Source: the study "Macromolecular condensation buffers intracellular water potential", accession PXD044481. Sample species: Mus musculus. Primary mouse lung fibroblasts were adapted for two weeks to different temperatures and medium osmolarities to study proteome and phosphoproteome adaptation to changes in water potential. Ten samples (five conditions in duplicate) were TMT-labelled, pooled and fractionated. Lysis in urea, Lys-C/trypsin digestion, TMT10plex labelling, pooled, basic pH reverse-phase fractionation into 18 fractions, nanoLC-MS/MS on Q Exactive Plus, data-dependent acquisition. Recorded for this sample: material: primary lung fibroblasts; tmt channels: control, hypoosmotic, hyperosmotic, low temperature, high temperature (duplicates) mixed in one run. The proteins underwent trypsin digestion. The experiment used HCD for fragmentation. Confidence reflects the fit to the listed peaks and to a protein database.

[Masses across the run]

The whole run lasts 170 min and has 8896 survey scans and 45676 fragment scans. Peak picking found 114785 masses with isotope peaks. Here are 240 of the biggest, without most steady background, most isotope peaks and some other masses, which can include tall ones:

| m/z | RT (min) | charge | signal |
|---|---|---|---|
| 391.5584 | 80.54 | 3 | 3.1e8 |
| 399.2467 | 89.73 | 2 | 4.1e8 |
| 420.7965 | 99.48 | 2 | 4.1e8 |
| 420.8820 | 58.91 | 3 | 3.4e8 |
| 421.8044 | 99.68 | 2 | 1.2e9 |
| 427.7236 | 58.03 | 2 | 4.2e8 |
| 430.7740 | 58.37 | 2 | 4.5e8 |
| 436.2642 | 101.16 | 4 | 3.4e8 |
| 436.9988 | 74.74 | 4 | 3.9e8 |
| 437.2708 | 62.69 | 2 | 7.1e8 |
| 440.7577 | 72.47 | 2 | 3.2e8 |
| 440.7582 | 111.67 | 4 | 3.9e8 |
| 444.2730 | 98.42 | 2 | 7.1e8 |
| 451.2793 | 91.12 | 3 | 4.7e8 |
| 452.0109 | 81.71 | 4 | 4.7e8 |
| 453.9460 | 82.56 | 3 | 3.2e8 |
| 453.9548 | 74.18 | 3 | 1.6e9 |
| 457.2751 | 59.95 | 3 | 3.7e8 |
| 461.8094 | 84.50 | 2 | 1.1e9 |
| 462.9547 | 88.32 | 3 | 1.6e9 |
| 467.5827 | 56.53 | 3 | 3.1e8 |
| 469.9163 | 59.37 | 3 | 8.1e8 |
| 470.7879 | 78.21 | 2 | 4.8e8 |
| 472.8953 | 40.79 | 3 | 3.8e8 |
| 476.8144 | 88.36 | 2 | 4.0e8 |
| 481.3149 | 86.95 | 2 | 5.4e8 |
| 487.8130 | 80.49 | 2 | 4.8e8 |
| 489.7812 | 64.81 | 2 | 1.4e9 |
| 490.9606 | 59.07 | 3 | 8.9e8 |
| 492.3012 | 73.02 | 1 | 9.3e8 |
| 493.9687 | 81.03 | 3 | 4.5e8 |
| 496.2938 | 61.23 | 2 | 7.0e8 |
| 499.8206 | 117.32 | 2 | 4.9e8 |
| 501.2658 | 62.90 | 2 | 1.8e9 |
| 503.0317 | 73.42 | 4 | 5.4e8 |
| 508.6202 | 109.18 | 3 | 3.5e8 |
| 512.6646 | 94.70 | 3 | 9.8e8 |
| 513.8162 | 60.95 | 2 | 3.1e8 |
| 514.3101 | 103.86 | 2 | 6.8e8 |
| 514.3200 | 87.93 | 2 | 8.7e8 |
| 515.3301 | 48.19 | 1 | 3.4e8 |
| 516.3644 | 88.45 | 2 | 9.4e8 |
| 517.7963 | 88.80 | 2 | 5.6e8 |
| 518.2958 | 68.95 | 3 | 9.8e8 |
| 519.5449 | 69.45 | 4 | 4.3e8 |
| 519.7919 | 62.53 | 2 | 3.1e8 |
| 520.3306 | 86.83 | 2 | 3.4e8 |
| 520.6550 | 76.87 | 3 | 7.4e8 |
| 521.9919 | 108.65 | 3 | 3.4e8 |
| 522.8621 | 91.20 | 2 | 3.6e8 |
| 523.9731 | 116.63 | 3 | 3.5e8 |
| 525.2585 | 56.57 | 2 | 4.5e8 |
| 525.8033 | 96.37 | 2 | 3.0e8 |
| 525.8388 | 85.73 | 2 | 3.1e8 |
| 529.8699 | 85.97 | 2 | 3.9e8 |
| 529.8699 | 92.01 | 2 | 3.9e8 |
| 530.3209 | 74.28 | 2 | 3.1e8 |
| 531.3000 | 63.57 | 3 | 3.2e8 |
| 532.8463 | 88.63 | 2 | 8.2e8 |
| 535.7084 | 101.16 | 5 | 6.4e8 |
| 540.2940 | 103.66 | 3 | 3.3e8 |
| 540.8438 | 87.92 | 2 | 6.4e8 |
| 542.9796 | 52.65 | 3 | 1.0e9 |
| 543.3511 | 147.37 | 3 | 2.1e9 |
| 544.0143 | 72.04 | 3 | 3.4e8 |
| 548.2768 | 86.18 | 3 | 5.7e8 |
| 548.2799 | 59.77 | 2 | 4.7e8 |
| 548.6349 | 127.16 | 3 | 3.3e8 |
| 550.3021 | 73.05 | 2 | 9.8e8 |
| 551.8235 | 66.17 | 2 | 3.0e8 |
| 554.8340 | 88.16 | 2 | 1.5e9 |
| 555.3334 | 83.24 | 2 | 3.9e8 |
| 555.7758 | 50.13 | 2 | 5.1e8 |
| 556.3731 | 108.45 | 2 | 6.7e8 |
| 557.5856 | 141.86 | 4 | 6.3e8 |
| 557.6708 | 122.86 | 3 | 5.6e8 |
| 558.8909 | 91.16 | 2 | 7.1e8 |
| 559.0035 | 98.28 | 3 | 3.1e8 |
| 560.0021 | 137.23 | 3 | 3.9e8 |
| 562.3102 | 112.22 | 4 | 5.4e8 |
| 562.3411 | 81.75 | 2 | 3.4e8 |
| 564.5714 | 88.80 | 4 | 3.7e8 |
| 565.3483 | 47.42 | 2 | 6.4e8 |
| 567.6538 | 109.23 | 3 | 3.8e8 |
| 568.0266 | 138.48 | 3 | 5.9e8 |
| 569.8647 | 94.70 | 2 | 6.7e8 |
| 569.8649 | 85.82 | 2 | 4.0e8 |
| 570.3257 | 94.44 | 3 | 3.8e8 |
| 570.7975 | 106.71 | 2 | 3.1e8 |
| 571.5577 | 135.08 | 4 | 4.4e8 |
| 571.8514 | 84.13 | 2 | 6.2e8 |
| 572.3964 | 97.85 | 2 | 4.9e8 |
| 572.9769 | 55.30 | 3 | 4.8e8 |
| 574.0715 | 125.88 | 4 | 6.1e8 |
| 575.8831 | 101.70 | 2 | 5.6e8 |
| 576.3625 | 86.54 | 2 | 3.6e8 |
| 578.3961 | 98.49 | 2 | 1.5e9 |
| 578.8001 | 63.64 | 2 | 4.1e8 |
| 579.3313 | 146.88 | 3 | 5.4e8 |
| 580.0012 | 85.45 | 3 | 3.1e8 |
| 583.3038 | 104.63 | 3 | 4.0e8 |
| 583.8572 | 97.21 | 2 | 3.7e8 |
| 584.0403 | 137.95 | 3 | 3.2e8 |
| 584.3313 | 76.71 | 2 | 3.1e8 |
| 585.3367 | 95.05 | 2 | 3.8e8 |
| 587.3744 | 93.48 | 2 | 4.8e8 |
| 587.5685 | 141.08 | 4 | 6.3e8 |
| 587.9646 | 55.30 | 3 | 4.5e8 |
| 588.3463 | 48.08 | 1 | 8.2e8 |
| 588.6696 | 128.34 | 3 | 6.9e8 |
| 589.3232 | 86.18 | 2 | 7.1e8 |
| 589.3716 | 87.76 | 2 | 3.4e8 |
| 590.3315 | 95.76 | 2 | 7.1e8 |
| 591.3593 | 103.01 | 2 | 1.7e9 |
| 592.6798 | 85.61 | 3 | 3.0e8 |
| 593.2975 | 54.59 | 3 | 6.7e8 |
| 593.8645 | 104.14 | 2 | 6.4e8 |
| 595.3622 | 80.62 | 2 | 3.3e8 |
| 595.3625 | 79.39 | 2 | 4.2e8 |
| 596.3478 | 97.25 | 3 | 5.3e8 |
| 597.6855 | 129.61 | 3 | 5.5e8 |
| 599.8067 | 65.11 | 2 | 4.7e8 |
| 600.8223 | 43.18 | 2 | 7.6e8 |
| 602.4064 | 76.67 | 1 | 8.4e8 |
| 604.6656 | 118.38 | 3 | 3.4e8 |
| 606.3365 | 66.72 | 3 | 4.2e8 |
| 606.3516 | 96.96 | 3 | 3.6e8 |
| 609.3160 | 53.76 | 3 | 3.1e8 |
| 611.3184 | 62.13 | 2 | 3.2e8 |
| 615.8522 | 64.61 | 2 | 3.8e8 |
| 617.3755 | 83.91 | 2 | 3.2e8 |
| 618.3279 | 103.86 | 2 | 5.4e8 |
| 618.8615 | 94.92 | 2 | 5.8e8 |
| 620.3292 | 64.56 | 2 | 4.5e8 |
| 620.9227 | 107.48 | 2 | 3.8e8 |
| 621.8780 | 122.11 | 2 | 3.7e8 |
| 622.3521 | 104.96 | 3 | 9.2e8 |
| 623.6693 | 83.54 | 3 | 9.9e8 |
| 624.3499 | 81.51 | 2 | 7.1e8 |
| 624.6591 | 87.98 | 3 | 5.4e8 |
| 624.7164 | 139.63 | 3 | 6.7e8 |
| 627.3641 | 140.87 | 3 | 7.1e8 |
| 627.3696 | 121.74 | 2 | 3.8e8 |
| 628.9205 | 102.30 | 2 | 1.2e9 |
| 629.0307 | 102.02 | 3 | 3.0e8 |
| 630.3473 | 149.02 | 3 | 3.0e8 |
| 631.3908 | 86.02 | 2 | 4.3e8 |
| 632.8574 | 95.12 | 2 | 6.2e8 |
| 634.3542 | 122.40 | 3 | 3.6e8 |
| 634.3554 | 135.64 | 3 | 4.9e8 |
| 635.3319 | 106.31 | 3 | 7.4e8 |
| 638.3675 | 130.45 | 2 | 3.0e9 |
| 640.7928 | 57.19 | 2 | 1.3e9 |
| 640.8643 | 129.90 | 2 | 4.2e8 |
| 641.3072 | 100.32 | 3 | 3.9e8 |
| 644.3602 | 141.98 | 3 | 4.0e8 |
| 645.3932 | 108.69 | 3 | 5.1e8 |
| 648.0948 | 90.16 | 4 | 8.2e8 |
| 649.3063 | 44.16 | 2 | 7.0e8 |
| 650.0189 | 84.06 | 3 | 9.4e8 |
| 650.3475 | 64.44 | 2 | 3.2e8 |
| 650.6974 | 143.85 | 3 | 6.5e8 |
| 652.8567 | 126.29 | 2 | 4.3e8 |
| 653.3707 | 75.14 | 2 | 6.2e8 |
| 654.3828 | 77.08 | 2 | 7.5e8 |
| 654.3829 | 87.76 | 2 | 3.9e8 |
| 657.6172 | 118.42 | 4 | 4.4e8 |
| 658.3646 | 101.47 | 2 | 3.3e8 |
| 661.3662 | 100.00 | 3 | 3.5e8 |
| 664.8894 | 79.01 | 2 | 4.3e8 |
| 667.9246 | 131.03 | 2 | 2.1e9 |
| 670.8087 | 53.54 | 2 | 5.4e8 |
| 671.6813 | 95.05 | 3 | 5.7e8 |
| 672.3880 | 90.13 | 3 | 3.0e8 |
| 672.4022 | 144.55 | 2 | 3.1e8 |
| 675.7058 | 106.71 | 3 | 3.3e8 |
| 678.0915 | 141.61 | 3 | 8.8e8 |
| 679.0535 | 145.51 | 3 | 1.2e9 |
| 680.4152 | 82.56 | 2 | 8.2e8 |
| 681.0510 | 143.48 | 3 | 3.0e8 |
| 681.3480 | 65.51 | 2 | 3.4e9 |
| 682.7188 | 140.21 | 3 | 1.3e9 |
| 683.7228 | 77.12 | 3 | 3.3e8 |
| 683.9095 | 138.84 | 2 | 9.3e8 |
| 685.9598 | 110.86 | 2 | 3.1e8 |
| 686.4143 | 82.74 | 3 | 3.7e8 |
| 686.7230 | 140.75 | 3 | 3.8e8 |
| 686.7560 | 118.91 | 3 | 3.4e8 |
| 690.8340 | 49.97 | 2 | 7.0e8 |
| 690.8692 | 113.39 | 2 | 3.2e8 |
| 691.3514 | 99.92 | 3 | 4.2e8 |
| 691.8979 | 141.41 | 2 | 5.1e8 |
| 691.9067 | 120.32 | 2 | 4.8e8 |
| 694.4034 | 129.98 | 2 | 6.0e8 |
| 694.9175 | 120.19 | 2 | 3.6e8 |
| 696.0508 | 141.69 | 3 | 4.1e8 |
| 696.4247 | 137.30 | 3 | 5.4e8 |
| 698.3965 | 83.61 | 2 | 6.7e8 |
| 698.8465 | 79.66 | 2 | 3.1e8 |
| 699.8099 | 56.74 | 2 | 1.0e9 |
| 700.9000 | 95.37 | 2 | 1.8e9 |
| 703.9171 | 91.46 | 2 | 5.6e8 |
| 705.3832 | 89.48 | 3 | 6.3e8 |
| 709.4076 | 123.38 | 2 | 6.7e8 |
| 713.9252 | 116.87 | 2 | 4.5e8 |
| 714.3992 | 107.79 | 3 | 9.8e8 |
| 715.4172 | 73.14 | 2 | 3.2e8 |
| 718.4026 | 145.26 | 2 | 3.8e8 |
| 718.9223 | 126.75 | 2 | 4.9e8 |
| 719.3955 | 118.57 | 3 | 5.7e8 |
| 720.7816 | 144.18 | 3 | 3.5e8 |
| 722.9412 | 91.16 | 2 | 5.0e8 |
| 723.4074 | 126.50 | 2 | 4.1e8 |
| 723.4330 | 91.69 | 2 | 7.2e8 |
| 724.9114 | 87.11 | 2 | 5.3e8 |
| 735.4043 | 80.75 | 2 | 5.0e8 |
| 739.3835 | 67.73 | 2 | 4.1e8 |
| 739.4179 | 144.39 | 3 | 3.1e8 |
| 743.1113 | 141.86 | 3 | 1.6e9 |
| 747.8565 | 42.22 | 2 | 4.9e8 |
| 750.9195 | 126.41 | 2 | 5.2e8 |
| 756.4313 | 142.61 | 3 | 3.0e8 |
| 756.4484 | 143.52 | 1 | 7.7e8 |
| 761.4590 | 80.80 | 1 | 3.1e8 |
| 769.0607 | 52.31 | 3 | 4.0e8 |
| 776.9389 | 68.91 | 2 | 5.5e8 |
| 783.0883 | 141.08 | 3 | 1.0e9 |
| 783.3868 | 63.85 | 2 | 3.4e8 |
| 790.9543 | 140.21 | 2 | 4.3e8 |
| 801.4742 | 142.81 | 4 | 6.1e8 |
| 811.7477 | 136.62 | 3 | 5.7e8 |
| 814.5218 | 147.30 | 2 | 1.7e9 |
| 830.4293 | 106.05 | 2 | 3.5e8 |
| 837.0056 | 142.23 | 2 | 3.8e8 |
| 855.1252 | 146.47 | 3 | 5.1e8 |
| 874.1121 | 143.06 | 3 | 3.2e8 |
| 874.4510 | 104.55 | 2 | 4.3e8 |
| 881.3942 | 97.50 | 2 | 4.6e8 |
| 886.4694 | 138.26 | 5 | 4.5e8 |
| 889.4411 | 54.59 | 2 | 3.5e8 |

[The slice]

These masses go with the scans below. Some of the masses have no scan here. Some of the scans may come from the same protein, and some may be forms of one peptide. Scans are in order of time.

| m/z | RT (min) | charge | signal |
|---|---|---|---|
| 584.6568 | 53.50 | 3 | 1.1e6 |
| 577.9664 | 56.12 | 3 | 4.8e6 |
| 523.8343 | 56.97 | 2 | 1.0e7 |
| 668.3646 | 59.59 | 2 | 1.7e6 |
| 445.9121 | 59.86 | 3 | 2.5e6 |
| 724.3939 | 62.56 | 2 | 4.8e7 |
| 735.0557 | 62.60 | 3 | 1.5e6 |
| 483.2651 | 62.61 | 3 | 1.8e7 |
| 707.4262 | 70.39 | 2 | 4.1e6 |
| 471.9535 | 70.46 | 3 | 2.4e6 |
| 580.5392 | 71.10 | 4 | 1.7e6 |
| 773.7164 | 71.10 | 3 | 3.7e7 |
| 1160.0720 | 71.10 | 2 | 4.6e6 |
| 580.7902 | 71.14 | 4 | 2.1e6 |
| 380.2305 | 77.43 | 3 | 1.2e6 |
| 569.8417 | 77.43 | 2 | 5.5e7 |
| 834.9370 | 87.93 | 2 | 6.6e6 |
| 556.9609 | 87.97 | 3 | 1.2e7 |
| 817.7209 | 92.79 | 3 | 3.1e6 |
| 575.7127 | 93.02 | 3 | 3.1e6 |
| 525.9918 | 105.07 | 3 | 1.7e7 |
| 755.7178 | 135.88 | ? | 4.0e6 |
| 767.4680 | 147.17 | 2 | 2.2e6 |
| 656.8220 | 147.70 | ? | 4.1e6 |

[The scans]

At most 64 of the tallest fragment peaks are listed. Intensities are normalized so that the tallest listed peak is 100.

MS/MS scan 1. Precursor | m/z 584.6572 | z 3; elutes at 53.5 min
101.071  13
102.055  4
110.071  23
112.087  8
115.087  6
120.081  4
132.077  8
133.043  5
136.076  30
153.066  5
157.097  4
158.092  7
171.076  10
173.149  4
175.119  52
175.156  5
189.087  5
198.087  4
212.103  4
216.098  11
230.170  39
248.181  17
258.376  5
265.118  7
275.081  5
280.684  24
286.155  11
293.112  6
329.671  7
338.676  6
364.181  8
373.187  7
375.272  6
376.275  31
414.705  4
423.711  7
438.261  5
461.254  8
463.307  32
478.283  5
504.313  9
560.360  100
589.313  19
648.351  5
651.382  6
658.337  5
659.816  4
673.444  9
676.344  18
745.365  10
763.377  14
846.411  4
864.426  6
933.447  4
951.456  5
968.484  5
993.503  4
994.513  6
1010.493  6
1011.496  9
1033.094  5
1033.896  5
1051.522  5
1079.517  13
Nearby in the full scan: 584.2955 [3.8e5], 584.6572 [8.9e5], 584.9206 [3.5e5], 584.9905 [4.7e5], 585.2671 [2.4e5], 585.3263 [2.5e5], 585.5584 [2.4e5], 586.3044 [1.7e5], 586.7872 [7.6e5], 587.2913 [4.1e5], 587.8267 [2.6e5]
Ranked matches: {"[+229.1629]-SGSQSSTSQLPSK[+229.1629]": "secure"}
Source protein: CDKN2A-interacting protein (Cdkn2aip, Q8BI72)
Annotation: 376.28 is y1; 463.31 is y2; 560.36 is y3; 280.68 is y3^2; 673.44 is y4; 461.25 is b3; 589.31 is b4; 676.34 is b5; 763.38 is b6; 864.43 is b7; 951.46 is b8; 1079.52 is b9; 658.34 is b5-H2O; 745.37 is b6-H2O; 846.41 is b7-H2O; 933.45 is b8-H2O; 648.35 is a5; 1051.52 is a9; 171.08 is internal-ST-H2O; 189.09 is internal-ST; 198.09 is internal-SQ-H2O; 216.10 is internal-SQ; 101.07 is imm. Q; 230.17 is whole tag

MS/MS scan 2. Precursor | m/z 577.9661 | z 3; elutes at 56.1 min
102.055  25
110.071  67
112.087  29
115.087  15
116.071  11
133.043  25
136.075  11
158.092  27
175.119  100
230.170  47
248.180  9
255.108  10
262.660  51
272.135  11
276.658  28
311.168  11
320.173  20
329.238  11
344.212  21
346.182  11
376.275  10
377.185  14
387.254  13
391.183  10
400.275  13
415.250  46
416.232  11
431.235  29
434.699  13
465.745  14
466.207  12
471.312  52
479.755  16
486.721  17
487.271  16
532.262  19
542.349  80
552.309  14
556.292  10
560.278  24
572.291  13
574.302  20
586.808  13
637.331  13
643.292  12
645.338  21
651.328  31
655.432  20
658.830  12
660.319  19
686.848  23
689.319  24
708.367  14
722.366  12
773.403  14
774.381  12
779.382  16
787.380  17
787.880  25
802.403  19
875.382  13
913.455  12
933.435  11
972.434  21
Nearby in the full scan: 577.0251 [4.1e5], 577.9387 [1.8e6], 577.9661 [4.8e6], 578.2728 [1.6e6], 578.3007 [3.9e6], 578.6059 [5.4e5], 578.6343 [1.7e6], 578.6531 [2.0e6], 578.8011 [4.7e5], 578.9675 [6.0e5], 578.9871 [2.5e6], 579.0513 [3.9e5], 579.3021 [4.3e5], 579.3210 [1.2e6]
Ranked matches: {"[+229.1629]-GEASAERLEEAANR": "secure"}
Source protein: Tubulin-specific chaperone C (Tbcc, Q8VCN9)
Annotation: 175.12 is y1; 431.24 is y4; 560.28 is y5; 689.32 is y6; 802.40 is y7; 479.76 is y8^2; 658.83 is y12^2; 416.23 is b2; 487.27 is b3; 574.30 is b4; 645.34 is b5; 774.38 is b6; 465.75 is b7^2; 586.81 is b9^2; 651.33 is b10^2; 686.85 is b11^2; 722.37 is b12^2; 779.38 is b13^2; 158.09 is y1-NH3; 272.14 is y2-NH3; 556.29 is b4-H2O; 913.46 is b7-NH3; 572.29 is parent-NH3^3; 102.06 is imm. E; 112.09 is imm. R-NH3; 230.17 is whole tag

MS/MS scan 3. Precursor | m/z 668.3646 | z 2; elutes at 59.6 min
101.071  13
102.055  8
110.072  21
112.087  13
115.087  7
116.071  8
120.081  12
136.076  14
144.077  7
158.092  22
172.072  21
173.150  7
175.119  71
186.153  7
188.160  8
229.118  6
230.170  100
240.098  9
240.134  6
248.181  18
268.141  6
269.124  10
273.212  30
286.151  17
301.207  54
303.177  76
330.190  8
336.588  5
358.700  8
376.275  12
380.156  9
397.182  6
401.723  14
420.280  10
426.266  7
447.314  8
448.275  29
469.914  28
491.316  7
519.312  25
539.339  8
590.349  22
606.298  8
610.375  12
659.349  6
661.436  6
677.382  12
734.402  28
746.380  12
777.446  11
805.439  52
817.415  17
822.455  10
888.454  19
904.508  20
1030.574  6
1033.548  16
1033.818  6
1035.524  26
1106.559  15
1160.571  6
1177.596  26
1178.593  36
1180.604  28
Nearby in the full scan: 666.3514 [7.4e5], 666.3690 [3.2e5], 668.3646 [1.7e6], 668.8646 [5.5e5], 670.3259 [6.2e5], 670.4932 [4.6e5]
Ranked matches: {"[+229.1629]-AFAASGAVEQR": "secure"}
Source protein: CCN family member 4 (Ccn4, O54775)
Annotation: 175.12 is y1; 303.18 is y2; 659.35 is y6; 746.38 is y7; 817.42 is y8; 888.45 is y9; 1035.52 is y10; 301.21 is b1; 448.28 is b2; 519.31 is b3; 590.35 is b4; 677.38 is b5; 734.40 is b6; 805.44 is b7; 904.51 is b8; 1033.55 is b9; 158.09 is y1-NH3; 286.15 is y2-NH3; 273.21 is a1; 420.28 is a2; 491.32 is a3; 777.45 is a7; 229.12 is internal-VE; 101.07 is imm. Q; 102.06 is imm. E; 112.09 is imm. R-NH3; 120.08 is imm. F; 230.17 is whole tag

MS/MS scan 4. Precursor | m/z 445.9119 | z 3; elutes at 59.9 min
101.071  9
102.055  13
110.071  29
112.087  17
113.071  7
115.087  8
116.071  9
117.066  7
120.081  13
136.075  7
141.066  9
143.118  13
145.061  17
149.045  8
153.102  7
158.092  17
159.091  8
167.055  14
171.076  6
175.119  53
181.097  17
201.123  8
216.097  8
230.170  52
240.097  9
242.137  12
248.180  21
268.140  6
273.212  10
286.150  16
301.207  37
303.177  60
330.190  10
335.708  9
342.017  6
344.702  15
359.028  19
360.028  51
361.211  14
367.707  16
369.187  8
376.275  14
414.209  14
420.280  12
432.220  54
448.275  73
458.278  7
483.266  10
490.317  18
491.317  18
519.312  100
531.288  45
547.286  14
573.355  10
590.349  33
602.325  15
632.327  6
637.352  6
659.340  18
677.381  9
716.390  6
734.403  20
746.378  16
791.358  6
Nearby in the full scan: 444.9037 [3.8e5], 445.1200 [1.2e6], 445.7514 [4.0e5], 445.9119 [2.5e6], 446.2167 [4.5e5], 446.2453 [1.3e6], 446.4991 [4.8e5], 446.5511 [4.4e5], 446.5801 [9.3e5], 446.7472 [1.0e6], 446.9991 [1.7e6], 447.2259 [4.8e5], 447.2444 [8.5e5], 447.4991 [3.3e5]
Same neutral mass as scan 3, at another charge and at about the same time. Recurring here: that scan's b3, b4, b5, b6, y1, y2, y6 and y7.
Ranked matches: {"[+229.1629]-AFAASGAVEQR": "secure"}
Source protein: CCN family member 4 (Ccn4, O54775)
Annotation: 175.12 is y1; 303.18 is y2; 432.22 is y3; 531.29 is y4; 602.33 is y5; 659.34 is y6; 746.38 is y7; 301.21 is b1; 448.28 is b2; 519.31 is b3; 590.35 is b4; 677.38 is b5; 734.40 is b6; 158.09 is y1-NH3; 286.15 is y2-NH3; 414.21 is y3-H2O; 716.39 is b6-H2O; 273.21 is a1; 420.28 is a2; 491.32 is a3; 117.07 is internal-SG-CO; 145.06 is internal-SG; 216.10 is internal-ASG; 101.07 is imm. Q; 102.06 is imm. E; 112.09 is imm. R-NH3; 120.08 is imm. F; 230.17 is whole tag

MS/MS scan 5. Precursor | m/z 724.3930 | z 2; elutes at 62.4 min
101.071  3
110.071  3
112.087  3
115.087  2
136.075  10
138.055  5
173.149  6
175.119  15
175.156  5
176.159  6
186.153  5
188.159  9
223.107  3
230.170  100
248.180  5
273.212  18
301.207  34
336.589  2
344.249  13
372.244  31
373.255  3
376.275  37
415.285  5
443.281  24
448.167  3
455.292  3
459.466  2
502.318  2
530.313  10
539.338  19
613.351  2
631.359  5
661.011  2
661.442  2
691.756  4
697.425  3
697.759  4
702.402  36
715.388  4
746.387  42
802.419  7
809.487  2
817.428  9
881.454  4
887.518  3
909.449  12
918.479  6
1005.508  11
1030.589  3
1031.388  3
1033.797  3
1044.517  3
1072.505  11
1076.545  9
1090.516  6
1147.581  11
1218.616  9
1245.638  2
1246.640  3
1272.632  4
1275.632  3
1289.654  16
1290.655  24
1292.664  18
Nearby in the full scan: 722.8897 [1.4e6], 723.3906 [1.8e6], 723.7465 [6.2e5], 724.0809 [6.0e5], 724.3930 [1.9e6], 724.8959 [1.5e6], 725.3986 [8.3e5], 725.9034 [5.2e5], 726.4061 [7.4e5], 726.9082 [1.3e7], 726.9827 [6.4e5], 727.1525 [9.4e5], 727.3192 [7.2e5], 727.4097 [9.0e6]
Ranked matches: {"[+229.1629]-AAASTDYYK[+229.1629]": "secure"}
Source protein: Pyruvate dehydrogenase E1 component subunit alpha, somatic form, mitochondrial (Pdha1, P35486)
Annotation: 376.28 is y1; 539.34 is y2; 702.40 is y3; 817.43 is y4; 918.48 is y5; 1005.51 is y6; 1076.55 is y7; 1147.58 is y8; 301.21 is b1; 372.24 is b2; 443.28 is b3; 530.31 is b4; 631.36 is b5; 746.39 is b6; 909.45 is b7; 1072.51 is b8; 613.35 is b5-H2O; 273.21 is a1; 344.25 is a2; 415.29 is a3; 502.32 is a4; 881.45 is a7; 1044.52 is a8; 715.39 is parent-H2O^2; 136.08 is imm. Y; 230.17 is whole tag

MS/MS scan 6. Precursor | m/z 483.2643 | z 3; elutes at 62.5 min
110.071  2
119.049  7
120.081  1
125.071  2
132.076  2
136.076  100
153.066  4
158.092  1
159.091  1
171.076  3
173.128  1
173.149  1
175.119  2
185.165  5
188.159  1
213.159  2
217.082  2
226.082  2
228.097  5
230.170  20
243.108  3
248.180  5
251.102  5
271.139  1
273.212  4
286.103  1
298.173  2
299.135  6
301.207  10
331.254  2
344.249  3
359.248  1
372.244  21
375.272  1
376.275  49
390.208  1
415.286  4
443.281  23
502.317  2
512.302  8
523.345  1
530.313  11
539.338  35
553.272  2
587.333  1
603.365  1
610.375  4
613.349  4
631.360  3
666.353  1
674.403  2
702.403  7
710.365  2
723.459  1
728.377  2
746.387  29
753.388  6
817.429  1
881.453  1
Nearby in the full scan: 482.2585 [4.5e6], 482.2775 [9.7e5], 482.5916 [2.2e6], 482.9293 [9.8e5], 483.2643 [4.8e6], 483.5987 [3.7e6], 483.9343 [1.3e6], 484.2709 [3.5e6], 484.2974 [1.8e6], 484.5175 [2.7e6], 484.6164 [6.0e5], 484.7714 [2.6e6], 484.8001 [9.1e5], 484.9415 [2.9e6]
Same neutral mass as scan 5, at another charge and at about the same time. Recurring here: scan 5's b3, b4, b5, b6, y1, y2, y3 and y4.
Ranked matches: {"[+229.1629]-AAASTDYYK[+229.1629]": "secure"}
Source protein: Pyruvate dehydrogenase E1 component subunit alpha, somatic form, mitochondrial (Pdha1, P35486)
Annotation: 376.28 is y1; 539.34 is y2; 702.40 is y3; 817.43 is y4; 301.21 is b1; 372.24 is b2; 443.28 is b3; 530.31 is b4; 631.36 is b5; 746.39 is b6; 359.25 is y1-NH3; 512.30 is b4-H2O; 613.35 is b5-H2O; 728.38 is b6-H2O; 273.21 is a1; 344.25 is a2; 415.29 is a3; 502.32 is a4; 603.37 is a5; 217.08 is internal-TD; 136.08 is imm. Y; 230.17 is whole tag

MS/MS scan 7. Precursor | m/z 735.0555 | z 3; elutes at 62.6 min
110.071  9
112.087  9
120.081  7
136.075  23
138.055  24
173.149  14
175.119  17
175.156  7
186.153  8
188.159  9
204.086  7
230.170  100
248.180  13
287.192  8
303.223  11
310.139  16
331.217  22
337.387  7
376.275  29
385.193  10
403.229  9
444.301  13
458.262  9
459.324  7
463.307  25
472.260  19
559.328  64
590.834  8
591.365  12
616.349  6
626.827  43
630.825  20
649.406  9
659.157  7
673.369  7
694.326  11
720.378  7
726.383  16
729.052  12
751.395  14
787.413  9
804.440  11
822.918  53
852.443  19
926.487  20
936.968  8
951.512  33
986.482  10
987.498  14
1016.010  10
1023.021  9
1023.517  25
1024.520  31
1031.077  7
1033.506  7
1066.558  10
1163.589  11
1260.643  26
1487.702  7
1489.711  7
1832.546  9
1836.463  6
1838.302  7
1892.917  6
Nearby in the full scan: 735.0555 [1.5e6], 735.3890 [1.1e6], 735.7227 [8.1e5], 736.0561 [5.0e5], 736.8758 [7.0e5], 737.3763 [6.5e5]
Ranked matches: {"[+229.1629]-TLDGGNRPPDVTC[+57.0215]QSK[+229.1629]": "secure"}
Source protein: Serine/threonine-protein kinase LMTK2 (Lmtk2, Q3TYD6)
Annotation: 376.28 is y1; 463.31 is y2; 591.37 is y3; 751.40 is y4; 852.44 is y5; 951.51 is y6; 1163.59 is y8; 1260.64 is y9; 630.83 is y9^2; 822.92 is y13^2; 936.97 is y15^2; 331.22 is b1; 444.30 is b2; 559.33 is b3; 616.35 is b4; 673.37 is b5; 787.41 is b6; 472.26 is b7^2; 626.83 is b10^2; 926.49 is b7-NH3; 303.22 is a1; 729.05 is parent-H2O^3; 310.14 is internal-PPD; 385.19 is internal-GGNR; 112.09 is imm. R-NH3; 230.17 is whole tag

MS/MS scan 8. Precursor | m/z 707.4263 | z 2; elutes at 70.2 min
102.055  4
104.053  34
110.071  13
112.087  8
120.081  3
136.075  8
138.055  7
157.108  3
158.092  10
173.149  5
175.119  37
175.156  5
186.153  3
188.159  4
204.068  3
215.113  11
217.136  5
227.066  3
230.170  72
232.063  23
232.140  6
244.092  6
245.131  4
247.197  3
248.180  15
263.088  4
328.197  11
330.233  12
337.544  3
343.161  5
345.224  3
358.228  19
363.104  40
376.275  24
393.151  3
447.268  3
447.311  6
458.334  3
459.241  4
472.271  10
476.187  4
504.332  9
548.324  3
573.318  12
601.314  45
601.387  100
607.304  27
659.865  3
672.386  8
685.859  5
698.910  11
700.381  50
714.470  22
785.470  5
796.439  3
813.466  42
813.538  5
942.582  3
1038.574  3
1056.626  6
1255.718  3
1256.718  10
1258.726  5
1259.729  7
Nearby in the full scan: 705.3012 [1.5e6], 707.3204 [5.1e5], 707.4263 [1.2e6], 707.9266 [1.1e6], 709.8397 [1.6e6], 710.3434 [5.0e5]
Ranked matches: {"[+229.1629]-QNEVLPGAK[+229.1629]": "secure"}
Source protein: Autophagy-related protein 2 homolog B (Atg2b, Q80XK6)
Annotation: 376.28 is y1; 447.31 is y2; 504.33 is y3; 601.39 is y4; 714.47 is y5; 813.54 is y6; 942.58 is y7; 1056.63 is y8; 358.23 is b1; 472.27 is b2; 601.31 is b3; 700.38 is b4; 813.47 is b5; 1038.57 is b8; 796.44 is b5-NH3; 330.23 is a1; 573.32 is a3; 672.39 is a4; 785.47 is a5; 698.91 is parent-NH3^2; 244.09 is internal-NE; 343.16 is internal-NEV; 102.06 is imm. E; 230.17 is whole tag

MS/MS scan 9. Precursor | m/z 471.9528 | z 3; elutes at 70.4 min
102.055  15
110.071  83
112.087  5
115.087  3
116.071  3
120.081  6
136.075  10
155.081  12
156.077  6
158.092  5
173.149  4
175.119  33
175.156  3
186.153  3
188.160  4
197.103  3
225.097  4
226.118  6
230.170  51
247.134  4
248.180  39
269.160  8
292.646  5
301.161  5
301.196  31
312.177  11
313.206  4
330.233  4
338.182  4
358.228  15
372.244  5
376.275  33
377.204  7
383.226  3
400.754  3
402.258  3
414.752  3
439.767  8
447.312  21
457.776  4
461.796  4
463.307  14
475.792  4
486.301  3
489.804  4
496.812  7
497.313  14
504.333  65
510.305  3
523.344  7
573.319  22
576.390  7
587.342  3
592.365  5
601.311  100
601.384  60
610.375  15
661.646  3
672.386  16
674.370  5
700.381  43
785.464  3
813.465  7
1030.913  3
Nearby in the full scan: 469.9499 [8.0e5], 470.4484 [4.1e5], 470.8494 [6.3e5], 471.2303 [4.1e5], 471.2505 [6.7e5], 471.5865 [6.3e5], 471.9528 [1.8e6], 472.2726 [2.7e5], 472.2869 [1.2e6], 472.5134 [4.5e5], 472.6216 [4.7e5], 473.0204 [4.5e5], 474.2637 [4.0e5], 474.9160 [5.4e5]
Same neutral mass as scan 8, in a different charge state and at about the same time. Recurring here: scan 8's b1, b3, b4, b5, y1, y2, y3 and y4.
Ranked matches: {"[+229.1629]-QNEVLPGAK[+229.1629]": "secure"}
Source protein: Autophagy-related protein 2 homolog B (Atg2b, Q80XK6)
Annotation: 376.28 is y1; 447.31 is y2; 504.33 is y3; 601.38 is y4; 301.20 is y4^2; 358.23 is b1; 601.31 is b3; 700.38 is b4; 813.47 is b5; 330.23 is a1; 573.32 is a3; 672.39 is a4; 155.08 is internal-PG; 226.12 is internal-PGA; 102.06 is imm. E; 230.17 is whole tag

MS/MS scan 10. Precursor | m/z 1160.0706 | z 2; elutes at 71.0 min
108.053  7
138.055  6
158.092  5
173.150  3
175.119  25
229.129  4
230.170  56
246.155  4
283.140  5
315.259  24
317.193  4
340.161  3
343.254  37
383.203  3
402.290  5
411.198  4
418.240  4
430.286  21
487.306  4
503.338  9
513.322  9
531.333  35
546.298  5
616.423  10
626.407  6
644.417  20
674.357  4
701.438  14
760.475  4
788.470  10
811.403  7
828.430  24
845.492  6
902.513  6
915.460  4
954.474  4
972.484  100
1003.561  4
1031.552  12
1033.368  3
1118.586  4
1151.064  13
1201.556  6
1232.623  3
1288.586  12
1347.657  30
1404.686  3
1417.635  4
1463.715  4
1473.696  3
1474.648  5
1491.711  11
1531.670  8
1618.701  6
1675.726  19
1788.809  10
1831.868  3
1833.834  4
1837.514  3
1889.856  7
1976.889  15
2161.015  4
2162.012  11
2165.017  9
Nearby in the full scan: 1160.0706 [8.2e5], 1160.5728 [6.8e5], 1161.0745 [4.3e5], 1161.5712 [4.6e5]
Ranked matches: {"[+229.1629]-LSTLGSGGESGGDGSPGGAGATAAR": "secure"}
Source protein: Membrane-associated progesterone receptor component 2 (Pgrmc2, Q80UU9)
Annotation: 175.12 is y1; 246.16 is y2; 317.19 is y3; 418.24 is y4; 546.30 is y6; 674.36 is y8; 828.43 is y10; 915.46 is y11; 972.48 is y12; 1201.56 is y15; 1288.59 is y16; 1417.64 is y17; 1474.65 is y18; 1531.67 is y19; 1618.70 is y20; 1675.73 is y21; 1788.81 is y22; 1889.86 is y23; 1976.89 is y24; 343.25 is b1; 430.29 is b2; 531.33 is b3; 644.42 is b4; 701.44 is b5; 788.47 is b6; 845.49 is b7; 902.51 is b8; 1031.55 is b9; 1118.59 is b10; 1232.62 is b12; 1347.66 is b13; 1404.69 is b14; 1491.71 is b15; 158.09 is y1-NH3; 229.13 is y2-NH3; 811.40 is y10-NH3; 954.47 is y12-H2O; 513.32 is b3-H2O; 626.41 is b4-H2O; 1473.70 is b15-H2O; 315.26 is a1; 402.29 is a2; 503.34 is a3; 616.42 is a4; 760.48 is a6; 1003.56 is a9; 1463.72 is a15; 1151.06 is parent-H2O^2; 283.14 is internal-PGGA; 340.16 is internal-PGGAG; 411.20 is internal-PGGAGA; 230.17 is whole tag

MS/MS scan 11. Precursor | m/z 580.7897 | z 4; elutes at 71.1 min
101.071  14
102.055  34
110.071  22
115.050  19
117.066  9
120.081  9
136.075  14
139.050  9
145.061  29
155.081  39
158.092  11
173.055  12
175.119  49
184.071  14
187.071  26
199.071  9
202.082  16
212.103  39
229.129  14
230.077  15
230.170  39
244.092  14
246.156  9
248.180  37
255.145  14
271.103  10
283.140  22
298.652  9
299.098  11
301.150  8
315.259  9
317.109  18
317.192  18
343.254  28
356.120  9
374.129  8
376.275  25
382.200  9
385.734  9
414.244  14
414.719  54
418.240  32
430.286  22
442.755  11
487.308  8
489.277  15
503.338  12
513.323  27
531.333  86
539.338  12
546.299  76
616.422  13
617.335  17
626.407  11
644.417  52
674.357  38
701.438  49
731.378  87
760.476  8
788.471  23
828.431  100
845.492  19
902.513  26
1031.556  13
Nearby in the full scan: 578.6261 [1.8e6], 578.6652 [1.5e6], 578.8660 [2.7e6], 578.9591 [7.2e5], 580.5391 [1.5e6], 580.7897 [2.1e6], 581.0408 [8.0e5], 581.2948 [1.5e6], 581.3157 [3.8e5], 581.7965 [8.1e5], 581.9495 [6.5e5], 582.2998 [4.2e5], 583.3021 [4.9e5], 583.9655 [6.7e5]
Ranked matches: {"[+229.1629]-LSTLGSGGESGGDGSPGGAGATAAR as its M+1 isotope": "secure"}
Source protein: Membrane-associated progesterone receptor component 2 (Pgrmc2, Q80UU9)
Annotation: 175.12 is y1; 246.16 is y2; 317.19 is y3; 418.24 is y4; 489.28 is y5; 546.30 is y6; 617.34 is y7; 674.36 is y8; 731.38 is y9; 828.43 is y10; 414.72 is y10^2; 343.25 is b1; 430.29 is b2; 531.33 is b3; 644.42 is b4; 701.44 is b5; 788.47 is b6; 845.49 is b7; 902.51 is b8; 1031.56 is b9; 158.09 is y1-NH3; 229.13 is y2-NH3; 513.32 is b3-H2O; 626.41 is b4-H2O; 315.26 is a1; 503.34 is a3; 616.42 is a4; 760.48 is a6; 115.05 is internal-GG; 117.07 is internal-GS-CO; 145.06 is internal-GS; 155.08 is internal-PG; 173.06 is internal-GD; 184.07 is internal-GSG-H2O; 187.07 is internal-GE; 202.08 is internal-GSG; 212.10 is internal-PGG; 230.08 is internal-GGD; 244.09 is internal-GGE; 283.14 is internal-PGGA; 301.15 is internal-AGAT; 317.11 is internal-SGGD; 102.06 is imm. E; 230.17 is whole tag

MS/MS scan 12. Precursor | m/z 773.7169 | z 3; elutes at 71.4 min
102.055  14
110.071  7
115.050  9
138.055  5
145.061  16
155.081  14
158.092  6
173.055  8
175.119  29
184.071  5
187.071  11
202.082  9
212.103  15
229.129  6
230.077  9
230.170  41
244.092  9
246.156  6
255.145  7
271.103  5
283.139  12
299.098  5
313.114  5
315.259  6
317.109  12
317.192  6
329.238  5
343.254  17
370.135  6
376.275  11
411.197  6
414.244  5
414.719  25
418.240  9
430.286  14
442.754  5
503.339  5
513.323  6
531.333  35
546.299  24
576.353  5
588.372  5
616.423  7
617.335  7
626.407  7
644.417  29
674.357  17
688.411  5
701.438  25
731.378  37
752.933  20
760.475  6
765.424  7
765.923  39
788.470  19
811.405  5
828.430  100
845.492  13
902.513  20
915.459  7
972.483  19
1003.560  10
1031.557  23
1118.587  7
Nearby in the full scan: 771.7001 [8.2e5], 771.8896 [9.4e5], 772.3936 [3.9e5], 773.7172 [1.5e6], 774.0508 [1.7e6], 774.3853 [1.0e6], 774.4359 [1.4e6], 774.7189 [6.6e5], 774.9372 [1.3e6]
The same neutral mass as scan 10, at another charge and at about the same time. The peaks in common include scan 10's y2, y3, y4, y6, y8, y10, y11 and y12.
Ranked matches: {"[+229.1629]-LSTLGSGGESGGDGSPGGAGATAAR": "secure"}
Source protein: Membrane-associated progesterone receptor component 2 (Pgrmc2, Q80UU9)
Annotation: 175.12 is y1; 246.16 is y2; 317.19 is y3; 418.24 is y4; 546.30 is y6; 617.34 is y7; 674.36 is y8; 731.38 is y9; 828.43 is y10; 414.72 is y10^2; 915.46 is y11; 972.48 is y12; 343.25 is b1; 430.29 is b2; 531.33 is b3; 644.42 is b4; 701.44 is b5; 788.47 is b6; 845.49 is b7; 902.51 is b8; 1031.56 is b9; 1118.59 is b10; 158.09 is y1-NH3; 229.13 is y2-NH3; 811.41 is y10-NH3; 513.32 is b3-H2O; 626.41 is b4-H2O; 315.26 is a1; 503.34 is a3; 616.42 is a4; 760.48 is a6; 1003.56 is a9; 115.05 is internal-GG; 145.06 is internal-GS; 155.08 is internal-PG; 173.06 is internal-GD; 184.07 is internal-GSG-H2O; 187.07 is internal-GE; 202.08 is internal-GSG; 212.10 is internal-PGG; 230.08 is internal-GGD; 244.09 is internal-GGE; 283.14 is internal-PGGA; 317.11 is internal-SGGD; 411.20 is internal-PGGAGA; 102.06 is imm. E; 230.17 is whole tag

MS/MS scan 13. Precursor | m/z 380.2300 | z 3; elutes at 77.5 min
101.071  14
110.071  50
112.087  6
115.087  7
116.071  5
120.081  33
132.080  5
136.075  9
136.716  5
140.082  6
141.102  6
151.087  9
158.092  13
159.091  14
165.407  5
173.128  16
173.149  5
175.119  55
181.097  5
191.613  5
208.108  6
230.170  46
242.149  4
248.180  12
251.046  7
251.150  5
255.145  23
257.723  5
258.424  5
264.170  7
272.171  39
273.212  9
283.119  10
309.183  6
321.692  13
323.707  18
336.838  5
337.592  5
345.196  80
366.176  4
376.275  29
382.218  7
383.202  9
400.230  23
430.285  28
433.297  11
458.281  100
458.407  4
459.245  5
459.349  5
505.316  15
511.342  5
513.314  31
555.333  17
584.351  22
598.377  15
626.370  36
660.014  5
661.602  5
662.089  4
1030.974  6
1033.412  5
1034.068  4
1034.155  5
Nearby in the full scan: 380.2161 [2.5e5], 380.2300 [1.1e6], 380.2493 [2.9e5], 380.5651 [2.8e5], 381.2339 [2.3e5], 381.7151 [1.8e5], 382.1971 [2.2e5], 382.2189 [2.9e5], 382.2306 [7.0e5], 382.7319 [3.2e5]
Ranked matches: {"[+229.1629]-DLPAIQPR": "secure"}
Source protein: Pyridoxal phosphate homeostasis protein (Plpbp, Q9Z2Y8)
Annotation: 175.12 is y1; 272.17 is y2; 400.23 is y3; 513.31 is y4; 584.35 is y5; 345.20 is b1; 458.28 is b2; 555.33 is b3; 626.37 is b4; 158.09 is y1-NH3; 255.15 is y2-NH3; 382.22 is y3-H2O; 383.20 is y3-NH3; 430.29 is a2; 598.38 is a4; 242.15 is internal-IQ; 101.07 is imm. Q; 112.09 is imm. R-NH3; 230.17 is whole tag

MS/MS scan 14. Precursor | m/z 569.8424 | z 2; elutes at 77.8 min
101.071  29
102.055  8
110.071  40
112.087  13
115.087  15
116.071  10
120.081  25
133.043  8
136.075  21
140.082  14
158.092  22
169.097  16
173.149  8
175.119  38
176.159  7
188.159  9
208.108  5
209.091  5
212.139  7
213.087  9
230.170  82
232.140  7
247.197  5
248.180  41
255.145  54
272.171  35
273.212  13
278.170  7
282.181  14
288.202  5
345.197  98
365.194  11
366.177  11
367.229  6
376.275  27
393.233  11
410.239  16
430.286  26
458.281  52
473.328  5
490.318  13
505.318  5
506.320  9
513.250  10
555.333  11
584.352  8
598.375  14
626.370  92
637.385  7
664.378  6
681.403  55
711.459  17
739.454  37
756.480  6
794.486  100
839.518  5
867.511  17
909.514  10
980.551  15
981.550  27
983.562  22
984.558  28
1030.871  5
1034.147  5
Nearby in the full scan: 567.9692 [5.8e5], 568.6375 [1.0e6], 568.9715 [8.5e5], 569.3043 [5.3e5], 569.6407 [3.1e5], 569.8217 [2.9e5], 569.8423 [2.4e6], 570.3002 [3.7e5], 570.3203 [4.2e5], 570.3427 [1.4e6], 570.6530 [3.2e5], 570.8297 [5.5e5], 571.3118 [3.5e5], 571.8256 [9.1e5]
The same neutral mass as scan 13, at another charge and at about the same time. Shared peaks include that scan's b1, b2, b3, b4, y1, y2 and y5.
Ranked matches: {"[+229.1629]-DLPAIQPR": "secure"}
Source protein: Pyridoxal phosphate homeostasis protein (Plpbp, Q9Z2Y8)
Annotation: 175.12 is y1; 272.17 is y2; 584.35 is y5; 681.40 is y6; 794.49 is y7; 345.20 is b1; 458.28 is b2; 555.33 is b3; 626.37 is b4; 739.45 is b5; 867.51 is b6; 158.09 is y1-NH3; 255.15 is y2-NH3; 664.38 is y6-NH3; 430.29 is a2; 598.38 is a4; 711.46 is a5; 839.52 is a6; 169.10 is internal-PA; 282.18 is internal-LPA; 410.24 is internal-PAIQ; 101.07 is imm. Q; 112.09 is imm. R-NH3; 230.17 is whole tag

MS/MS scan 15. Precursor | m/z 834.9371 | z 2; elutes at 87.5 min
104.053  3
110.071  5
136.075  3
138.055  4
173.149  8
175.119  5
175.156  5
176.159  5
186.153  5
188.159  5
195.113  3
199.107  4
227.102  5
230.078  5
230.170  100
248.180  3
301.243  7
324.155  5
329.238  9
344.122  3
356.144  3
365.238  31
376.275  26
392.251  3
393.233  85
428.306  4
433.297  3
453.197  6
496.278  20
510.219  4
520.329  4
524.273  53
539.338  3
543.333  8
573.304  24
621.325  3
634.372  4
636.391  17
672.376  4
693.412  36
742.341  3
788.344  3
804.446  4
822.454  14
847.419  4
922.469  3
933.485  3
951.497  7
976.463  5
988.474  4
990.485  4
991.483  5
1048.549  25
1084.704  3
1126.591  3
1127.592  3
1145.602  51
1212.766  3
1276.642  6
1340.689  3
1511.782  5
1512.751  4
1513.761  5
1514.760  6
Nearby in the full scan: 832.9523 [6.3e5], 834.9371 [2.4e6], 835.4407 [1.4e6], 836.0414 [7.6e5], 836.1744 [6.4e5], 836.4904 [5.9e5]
Ranked matches: {"[+229.1629]-YMPPEEGPYK[+229.1629]": "secure"}
Source protein: Filamin-C (Flnc, Q8VHX6)
Annotation: 376.28 is y1; 539.34 is y2; 636.39 is y3; 693.41 is y4; 822.45 is y5; 951.50 is y6; 1048.55 is y7; 1145.60 is y8; 573.30 is y8^2; 1276.64 is y9; 393.23 is b1; 524.27 is b2; 621.33 is b3; 847.42 is b5; 976.46 is b6; 804.45 is y5-H2O; 933.49 is y6-H2O; 1127.59 is y8-H2O; 365.24 is a1; 496.28 is a2; 195.11 is internal-PP; 199.11 is internal-PE-CO; 227.10 is internal-PE; 324.16 is internal-PPE; 356.14 is internal-PEE; 453.20 is internal-PPEE; 510.22 is internal-PPEEG; 104.05 is imm. M; 136.08 is imm. Y; 230.17 is whole tag
Probably co-isolated: [+229.1629]-VVDEYSLNSGK[+229.1629] (2+), giving 428.31 is b2; 433.30 is y2; 520.33 is y3; 543.33 is b3; 634.37 is y4; 672.38 is b4; 922.47 is b6; 1126.59 is y8; 1340.69 is y10

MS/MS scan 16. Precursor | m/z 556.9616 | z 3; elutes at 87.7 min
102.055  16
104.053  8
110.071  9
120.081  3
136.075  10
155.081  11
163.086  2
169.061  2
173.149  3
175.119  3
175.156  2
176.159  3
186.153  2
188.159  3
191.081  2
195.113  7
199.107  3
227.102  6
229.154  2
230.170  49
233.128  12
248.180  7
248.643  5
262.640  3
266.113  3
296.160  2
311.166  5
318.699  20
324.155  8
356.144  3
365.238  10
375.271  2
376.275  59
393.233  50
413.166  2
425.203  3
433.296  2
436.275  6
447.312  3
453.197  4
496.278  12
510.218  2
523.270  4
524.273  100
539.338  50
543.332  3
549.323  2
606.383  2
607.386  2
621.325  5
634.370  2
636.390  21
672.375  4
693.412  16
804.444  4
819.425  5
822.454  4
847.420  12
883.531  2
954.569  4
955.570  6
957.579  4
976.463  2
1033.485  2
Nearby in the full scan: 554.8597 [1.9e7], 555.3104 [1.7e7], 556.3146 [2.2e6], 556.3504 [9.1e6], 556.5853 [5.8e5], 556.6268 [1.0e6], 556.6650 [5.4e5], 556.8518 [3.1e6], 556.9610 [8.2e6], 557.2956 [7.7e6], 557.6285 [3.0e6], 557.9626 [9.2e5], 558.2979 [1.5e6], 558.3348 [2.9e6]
The same neutral mass as scan 15, in a different charge state and at about the same time. Recurring here: scan 15's b3, b5, b6, y1, y2, y3, y4 and y5.
Ranked matches: {"[+229.1629]-YMPPEEGPYK[+229.1629]": "secure"}
Source protein: Filamin-C (Flnc, Q8VHX6)
Annotation: 376.28 is y1; 539.34 is y2; 636.39 is y3; 318.70 is y3^2; 693.41 is y4; 822.45 is y5; 393.23 is b1; 524.27 is b2; 621.33 is b3; 847.42 is b5; 976.46 is b6; 1033.49 is b7; 804.44 is y5-H2O; 365.24 is a1; 496.28 is a2; 819.43 is a5; 155.08 is internal-GP; 195.11 is internal-PP; 199.11 is internal-PE-CO; 227.10 is internal-PE; 324.16 is internal-PPE; 356.14 is internal-PEE; 413.17 is internal-PEEG; 453.20 is internal-PPEE; 510.22 is internal-PPEEG; 102.06 is imm. E; 104.05 is imm. M; 136.08 is imm. Y; 230.17 is whole tag

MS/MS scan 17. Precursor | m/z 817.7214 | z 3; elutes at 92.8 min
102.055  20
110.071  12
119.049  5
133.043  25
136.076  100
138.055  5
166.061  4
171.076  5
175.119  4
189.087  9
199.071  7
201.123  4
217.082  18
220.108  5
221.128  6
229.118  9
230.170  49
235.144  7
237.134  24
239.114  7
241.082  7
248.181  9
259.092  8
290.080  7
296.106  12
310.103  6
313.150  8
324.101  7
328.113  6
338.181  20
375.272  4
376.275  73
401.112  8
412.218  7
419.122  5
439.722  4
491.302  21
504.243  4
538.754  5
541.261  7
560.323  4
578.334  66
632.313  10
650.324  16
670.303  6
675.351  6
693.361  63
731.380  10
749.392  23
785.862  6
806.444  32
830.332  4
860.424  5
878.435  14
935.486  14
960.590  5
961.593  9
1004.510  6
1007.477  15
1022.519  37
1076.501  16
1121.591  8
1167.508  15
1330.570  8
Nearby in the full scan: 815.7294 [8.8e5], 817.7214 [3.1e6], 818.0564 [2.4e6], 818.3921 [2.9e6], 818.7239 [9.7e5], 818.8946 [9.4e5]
Ranked matches: {"VHTPSGAVEEC[+57.0215]YVSELDSDK[+229.1629]": "secure"}
Source protein: Filamin-C (Flnc, Q8VHX6)
Annotation: 376.28 is y1; 491.30 is y2; 578.33 is y3; 693.36 is y4; 806.44 is y5; 935.49 is y6; 1022.52 is y7; 1121.59 is y8; 237.13 is b2; 338.18 is b3; 650.32 is b7; 749.39 is b8; 878.44 is b9; 439.72 is b9^2; 1007.48 is b10; 504.24 is b10^2; 1167.51 is b11; 1330.57 is b12; 560.32 is y3-H2O; 675.35 is y4-H2O; 1004.51 is y7-H2O; 632.31 is b7-H2O; 731.38 is b8-H2O; 860.42 is b9-H2O; 189.09 is internal-SE-CO; 199.07 is internal-SE-H2O; 201.12 is internal-VE-CO; 217.08 is internal-SE; 229.12 is internal-VE; 239.11 is internal-HT; 241.08 is internal-EE-H2O; 259.09 is internal-EE; 290.08 is internal-EC[+57.0215]; 296.11 is internal-C[+57.0215]Y-CO; 313.15 is internal-PSGA; 324.10 is internal-C[+57.0215]Y; 401.11 is internal-EEC[+57.0215]-H2O; 412.22 is internal-PSGAV; 419.12 is internal-EEC[+57.0215]; 541.26 is internal-PSGAVE; 102.06 is imm. E; 110.07 is imm. H; 133.04 is imm. C(cam); 136.08 is imm. Y; 230.17 is whole tag

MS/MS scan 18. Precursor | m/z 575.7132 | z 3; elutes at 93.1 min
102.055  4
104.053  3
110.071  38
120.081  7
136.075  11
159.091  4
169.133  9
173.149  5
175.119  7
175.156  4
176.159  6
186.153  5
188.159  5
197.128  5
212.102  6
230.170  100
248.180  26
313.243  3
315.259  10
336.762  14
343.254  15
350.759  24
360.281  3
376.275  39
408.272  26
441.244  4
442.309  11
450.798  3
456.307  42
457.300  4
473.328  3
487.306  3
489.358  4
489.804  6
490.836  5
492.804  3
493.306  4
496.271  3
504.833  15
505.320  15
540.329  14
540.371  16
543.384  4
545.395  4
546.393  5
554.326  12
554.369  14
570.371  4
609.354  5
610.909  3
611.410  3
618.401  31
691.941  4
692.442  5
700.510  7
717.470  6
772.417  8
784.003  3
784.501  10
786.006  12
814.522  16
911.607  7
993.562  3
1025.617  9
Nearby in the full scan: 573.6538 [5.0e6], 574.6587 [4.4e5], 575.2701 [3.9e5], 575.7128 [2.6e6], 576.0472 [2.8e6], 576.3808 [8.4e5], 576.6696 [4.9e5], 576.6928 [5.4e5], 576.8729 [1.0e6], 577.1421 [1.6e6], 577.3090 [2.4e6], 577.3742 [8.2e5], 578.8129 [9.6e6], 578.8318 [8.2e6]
Ranked matches: {"[+229.1629]-IK[+229.1629]PNPVLEK[+229.1629]": "secure"}
Source protein: Ceramide synthase 4 (Cers4, Q9D6J1)
Annotation: 376.28 is y1; 505.32 is y2; 618.40 is y3; 717.47 is y4; 814.52 is y5; 1025.62 is y7; 691.94 is y8^2; 343.25 is b1; 700.51 is b2; 350.76 is b2^2; 911.61 is b4; 456.31 is b4^2; 504.83 is b5^2; 554.37 is b6^2; 610.91 is b7^2; 487.31 is y2-H2O; 315.26 is a1; 102.06 is imm. E; 230.17 is whole tag; 611.41 is b7^2 iso1; 692.44 is y8^2 iso1

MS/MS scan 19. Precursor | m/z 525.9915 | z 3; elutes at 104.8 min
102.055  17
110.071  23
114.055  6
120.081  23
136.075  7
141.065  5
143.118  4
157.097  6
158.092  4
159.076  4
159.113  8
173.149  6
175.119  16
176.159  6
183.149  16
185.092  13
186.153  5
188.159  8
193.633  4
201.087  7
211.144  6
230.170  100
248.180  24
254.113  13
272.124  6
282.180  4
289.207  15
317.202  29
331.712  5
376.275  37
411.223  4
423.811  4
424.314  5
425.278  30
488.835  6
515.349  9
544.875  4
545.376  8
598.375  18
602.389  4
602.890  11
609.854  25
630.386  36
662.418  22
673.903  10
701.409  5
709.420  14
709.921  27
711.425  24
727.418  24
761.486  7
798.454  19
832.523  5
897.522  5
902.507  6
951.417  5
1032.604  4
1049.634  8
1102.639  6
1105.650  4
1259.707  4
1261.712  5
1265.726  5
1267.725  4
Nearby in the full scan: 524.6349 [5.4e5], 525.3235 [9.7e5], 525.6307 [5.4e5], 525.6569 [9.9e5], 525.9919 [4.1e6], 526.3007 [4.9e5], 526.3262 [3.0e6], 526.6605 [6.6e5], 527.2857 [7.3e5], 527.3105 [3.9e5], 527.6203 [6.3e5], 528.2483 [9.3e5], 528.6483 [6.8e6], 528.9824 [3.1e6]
Ranked matches: {"[+229.1629]-SPIAEAVFRK[+229.1629]": "secure"}
Source protein: Low molecular weight phosphotyrosine protein phosphatase (Acp1, Q9D358)
Annotation: 376.28 is y1; 425.28 is y5^2; 1049.63 is y7; 630.39 is y9^2; 317.20 is b1; 598.38 is b4; 727.42 is b5; 798.45 is b6; 897.52 is b7; 515.35 is y2-NH3; 662.42 is y3-NH3; 331.71 is y3-NH3^2; 761.49 is y4-NH3; 832.52 is y5-NH3; 1032.60 is y7-NH3; 289.21 is a1; 254.11 is internal-AEA-H2O; 272.12 is internal-AEA; 282.18 is internal-PIA; 411.22 is internal-PIAE; 102.06 is imm. E; 120.08 is imm. F; 230.17 is whole tag

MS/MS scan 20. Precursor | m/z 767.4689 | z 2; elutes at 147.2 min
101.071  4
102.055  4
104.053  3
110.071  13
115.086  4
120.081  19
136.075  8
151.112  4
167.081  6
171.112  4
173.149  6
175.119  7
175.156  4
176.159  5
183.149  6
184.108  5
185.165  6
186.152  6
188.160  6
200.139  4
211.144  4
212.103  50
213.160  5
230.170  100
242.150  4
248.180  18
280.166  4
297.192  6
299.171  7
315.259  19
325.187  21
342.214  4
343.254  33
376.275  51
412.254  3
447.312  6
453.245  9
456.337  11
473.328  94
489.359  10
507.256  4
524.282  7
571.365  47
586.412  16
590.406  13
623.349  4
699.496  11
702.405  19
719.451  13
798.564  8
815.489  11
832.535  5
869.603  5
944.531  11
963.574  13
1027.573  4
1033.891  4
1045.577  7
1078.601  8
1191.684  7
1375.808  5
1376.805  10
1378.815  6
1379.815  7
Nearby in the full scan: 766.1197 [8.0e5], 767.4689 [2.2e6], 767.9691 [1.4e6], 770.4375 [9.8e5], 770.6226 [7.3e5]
Ranked matches: {"[+229.1629]-LLDMIETLK[+229.1629]": "secure"}
Source protein: Phosphatidylcholine:ceramide cholinephosphotransferase 1 (Sgms1, Q8VCQ6)
Annotation: 376.28 is y1; 489.36 is y2; 590.41 is y3; 719.45 is y4; 832.54 is y5; 963.57 is y6; 1078.60 is y7; 1191.68 is y8; 343.25 is b1; 456.34 is b2; 571.37 is b3; 702.41 is b4; 815.49 is b5; 944.53 is b6; 1045.58 is b7; 1027.57 is b7-H2O; 315.26 is a1; 102.06 is imm. E; 104.05 is imm. M; 230.17 is whole tag

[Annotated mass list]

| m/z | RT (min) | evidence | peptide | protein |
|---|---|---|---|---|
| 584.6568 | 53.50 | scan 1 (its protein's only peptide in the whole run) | [+229.1629]-SGSQSSTSQLPSK[+229.1629] | Cdkn2aip (rests on one peptide) |
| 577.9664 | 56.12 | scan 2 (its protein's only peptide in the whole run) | [+229.1629]-GEASAERLEEAANR | Tbcc (rests on one peptide) |
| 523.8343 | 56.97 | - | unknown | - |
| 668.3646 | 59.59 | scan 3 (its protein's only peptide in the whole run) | [+229.1629]-AFAASGAVEQR | Ccn4 (rests on one peptide) |
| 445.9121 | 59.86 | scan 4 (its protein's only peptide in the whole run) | [+229.1629]-AFAASGAVEQR | Ccn4 (rests on one peptide) |
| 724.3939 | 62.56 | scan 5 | [+229.1629]-AAASTDYYK[+229.1629] | Pdha1 |
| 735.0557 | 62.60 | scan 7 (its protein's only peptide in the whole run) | [+229.1629]-TLDGGNRPPDVTC[+57.0215]QSK[+229.1629] | Lmtk2 (rests on one peptide) |
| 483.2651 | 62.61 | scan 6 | [+229.1629]-AAASTDYYK[+229.1629] | Pdha1 |
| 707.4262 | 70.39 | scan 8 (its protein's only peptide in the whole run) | [+229.1629]-QNEVLPGAK[+229.1629] | Atg2b (rests on one peptide) |
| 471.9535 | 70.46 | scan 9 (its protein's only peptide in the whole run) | [+229.1629]-QNEVLPGAK[+229.1629] | Atg2b (rests on one peptide) |
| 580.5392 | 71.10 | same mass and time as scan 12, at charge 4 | [+229.1629]-LSTLGSGGESGGDGSPGGAGATAAR | Pgrmc2 |
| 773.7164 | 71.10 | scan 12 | [+229.1629]-LSTLGSGGESGGDGSPGGAGATAAR | Pgrmc2 |
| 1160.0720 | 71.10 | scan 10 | [+229.1629]-LSTLGSGGESGGDGSPGGAGATAAR | Pgrmc2 |
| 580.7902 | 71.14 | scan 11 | [+229.1629]-LSTLGSGGESGGDGSPGGAGATAAR as its M+1 isotope | Pgrmc2 |
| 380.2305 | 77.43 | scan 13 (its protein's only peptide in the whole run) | [+229.1629]-DLPAIQPR | Plpbp (rests on one peptide) |
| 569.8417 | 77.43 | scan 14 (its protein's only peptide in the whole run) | [+229.1629]-DLPAIQPR | Plpbp (rests on one peptide) |
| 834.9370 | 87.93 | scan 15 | [+229.1629]-YMPPEEGPYK[+229.1629] | Flnc |
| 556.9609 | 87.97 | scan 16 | [+229.1629]-YMPPEEGPYK[+229.1629] | Flnc |
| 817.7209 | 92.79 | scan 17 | VHTPSGAVEEC[+57.0215]YVSELDSDK[+229.1629] | Flnc |
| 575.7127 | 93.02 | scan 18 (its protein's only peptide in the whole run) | [+229.1629]-IK[+229.1629]PNPVLEK[+229.1629] | Cers4 (rests on one peptide) |
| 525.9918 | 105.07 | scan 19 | [+229.1629]-SPIAEAVFRK[+229.1629] | Acp1 |
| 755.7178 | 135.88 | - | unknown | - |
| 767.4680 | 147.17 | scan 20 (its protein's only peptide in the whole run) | [+229.1629]-LLDMIETLK[+229.1629] | Sgms1 (rests on one peptide) |
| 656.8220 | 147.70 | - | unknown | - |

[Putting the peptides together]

- Scans 15, 16 and 17: 2 peptides of Filamin-C (Flnc, Q8VHX6). These scans cover residues 1029-1038 and 2445-2464 of its 2726 residues.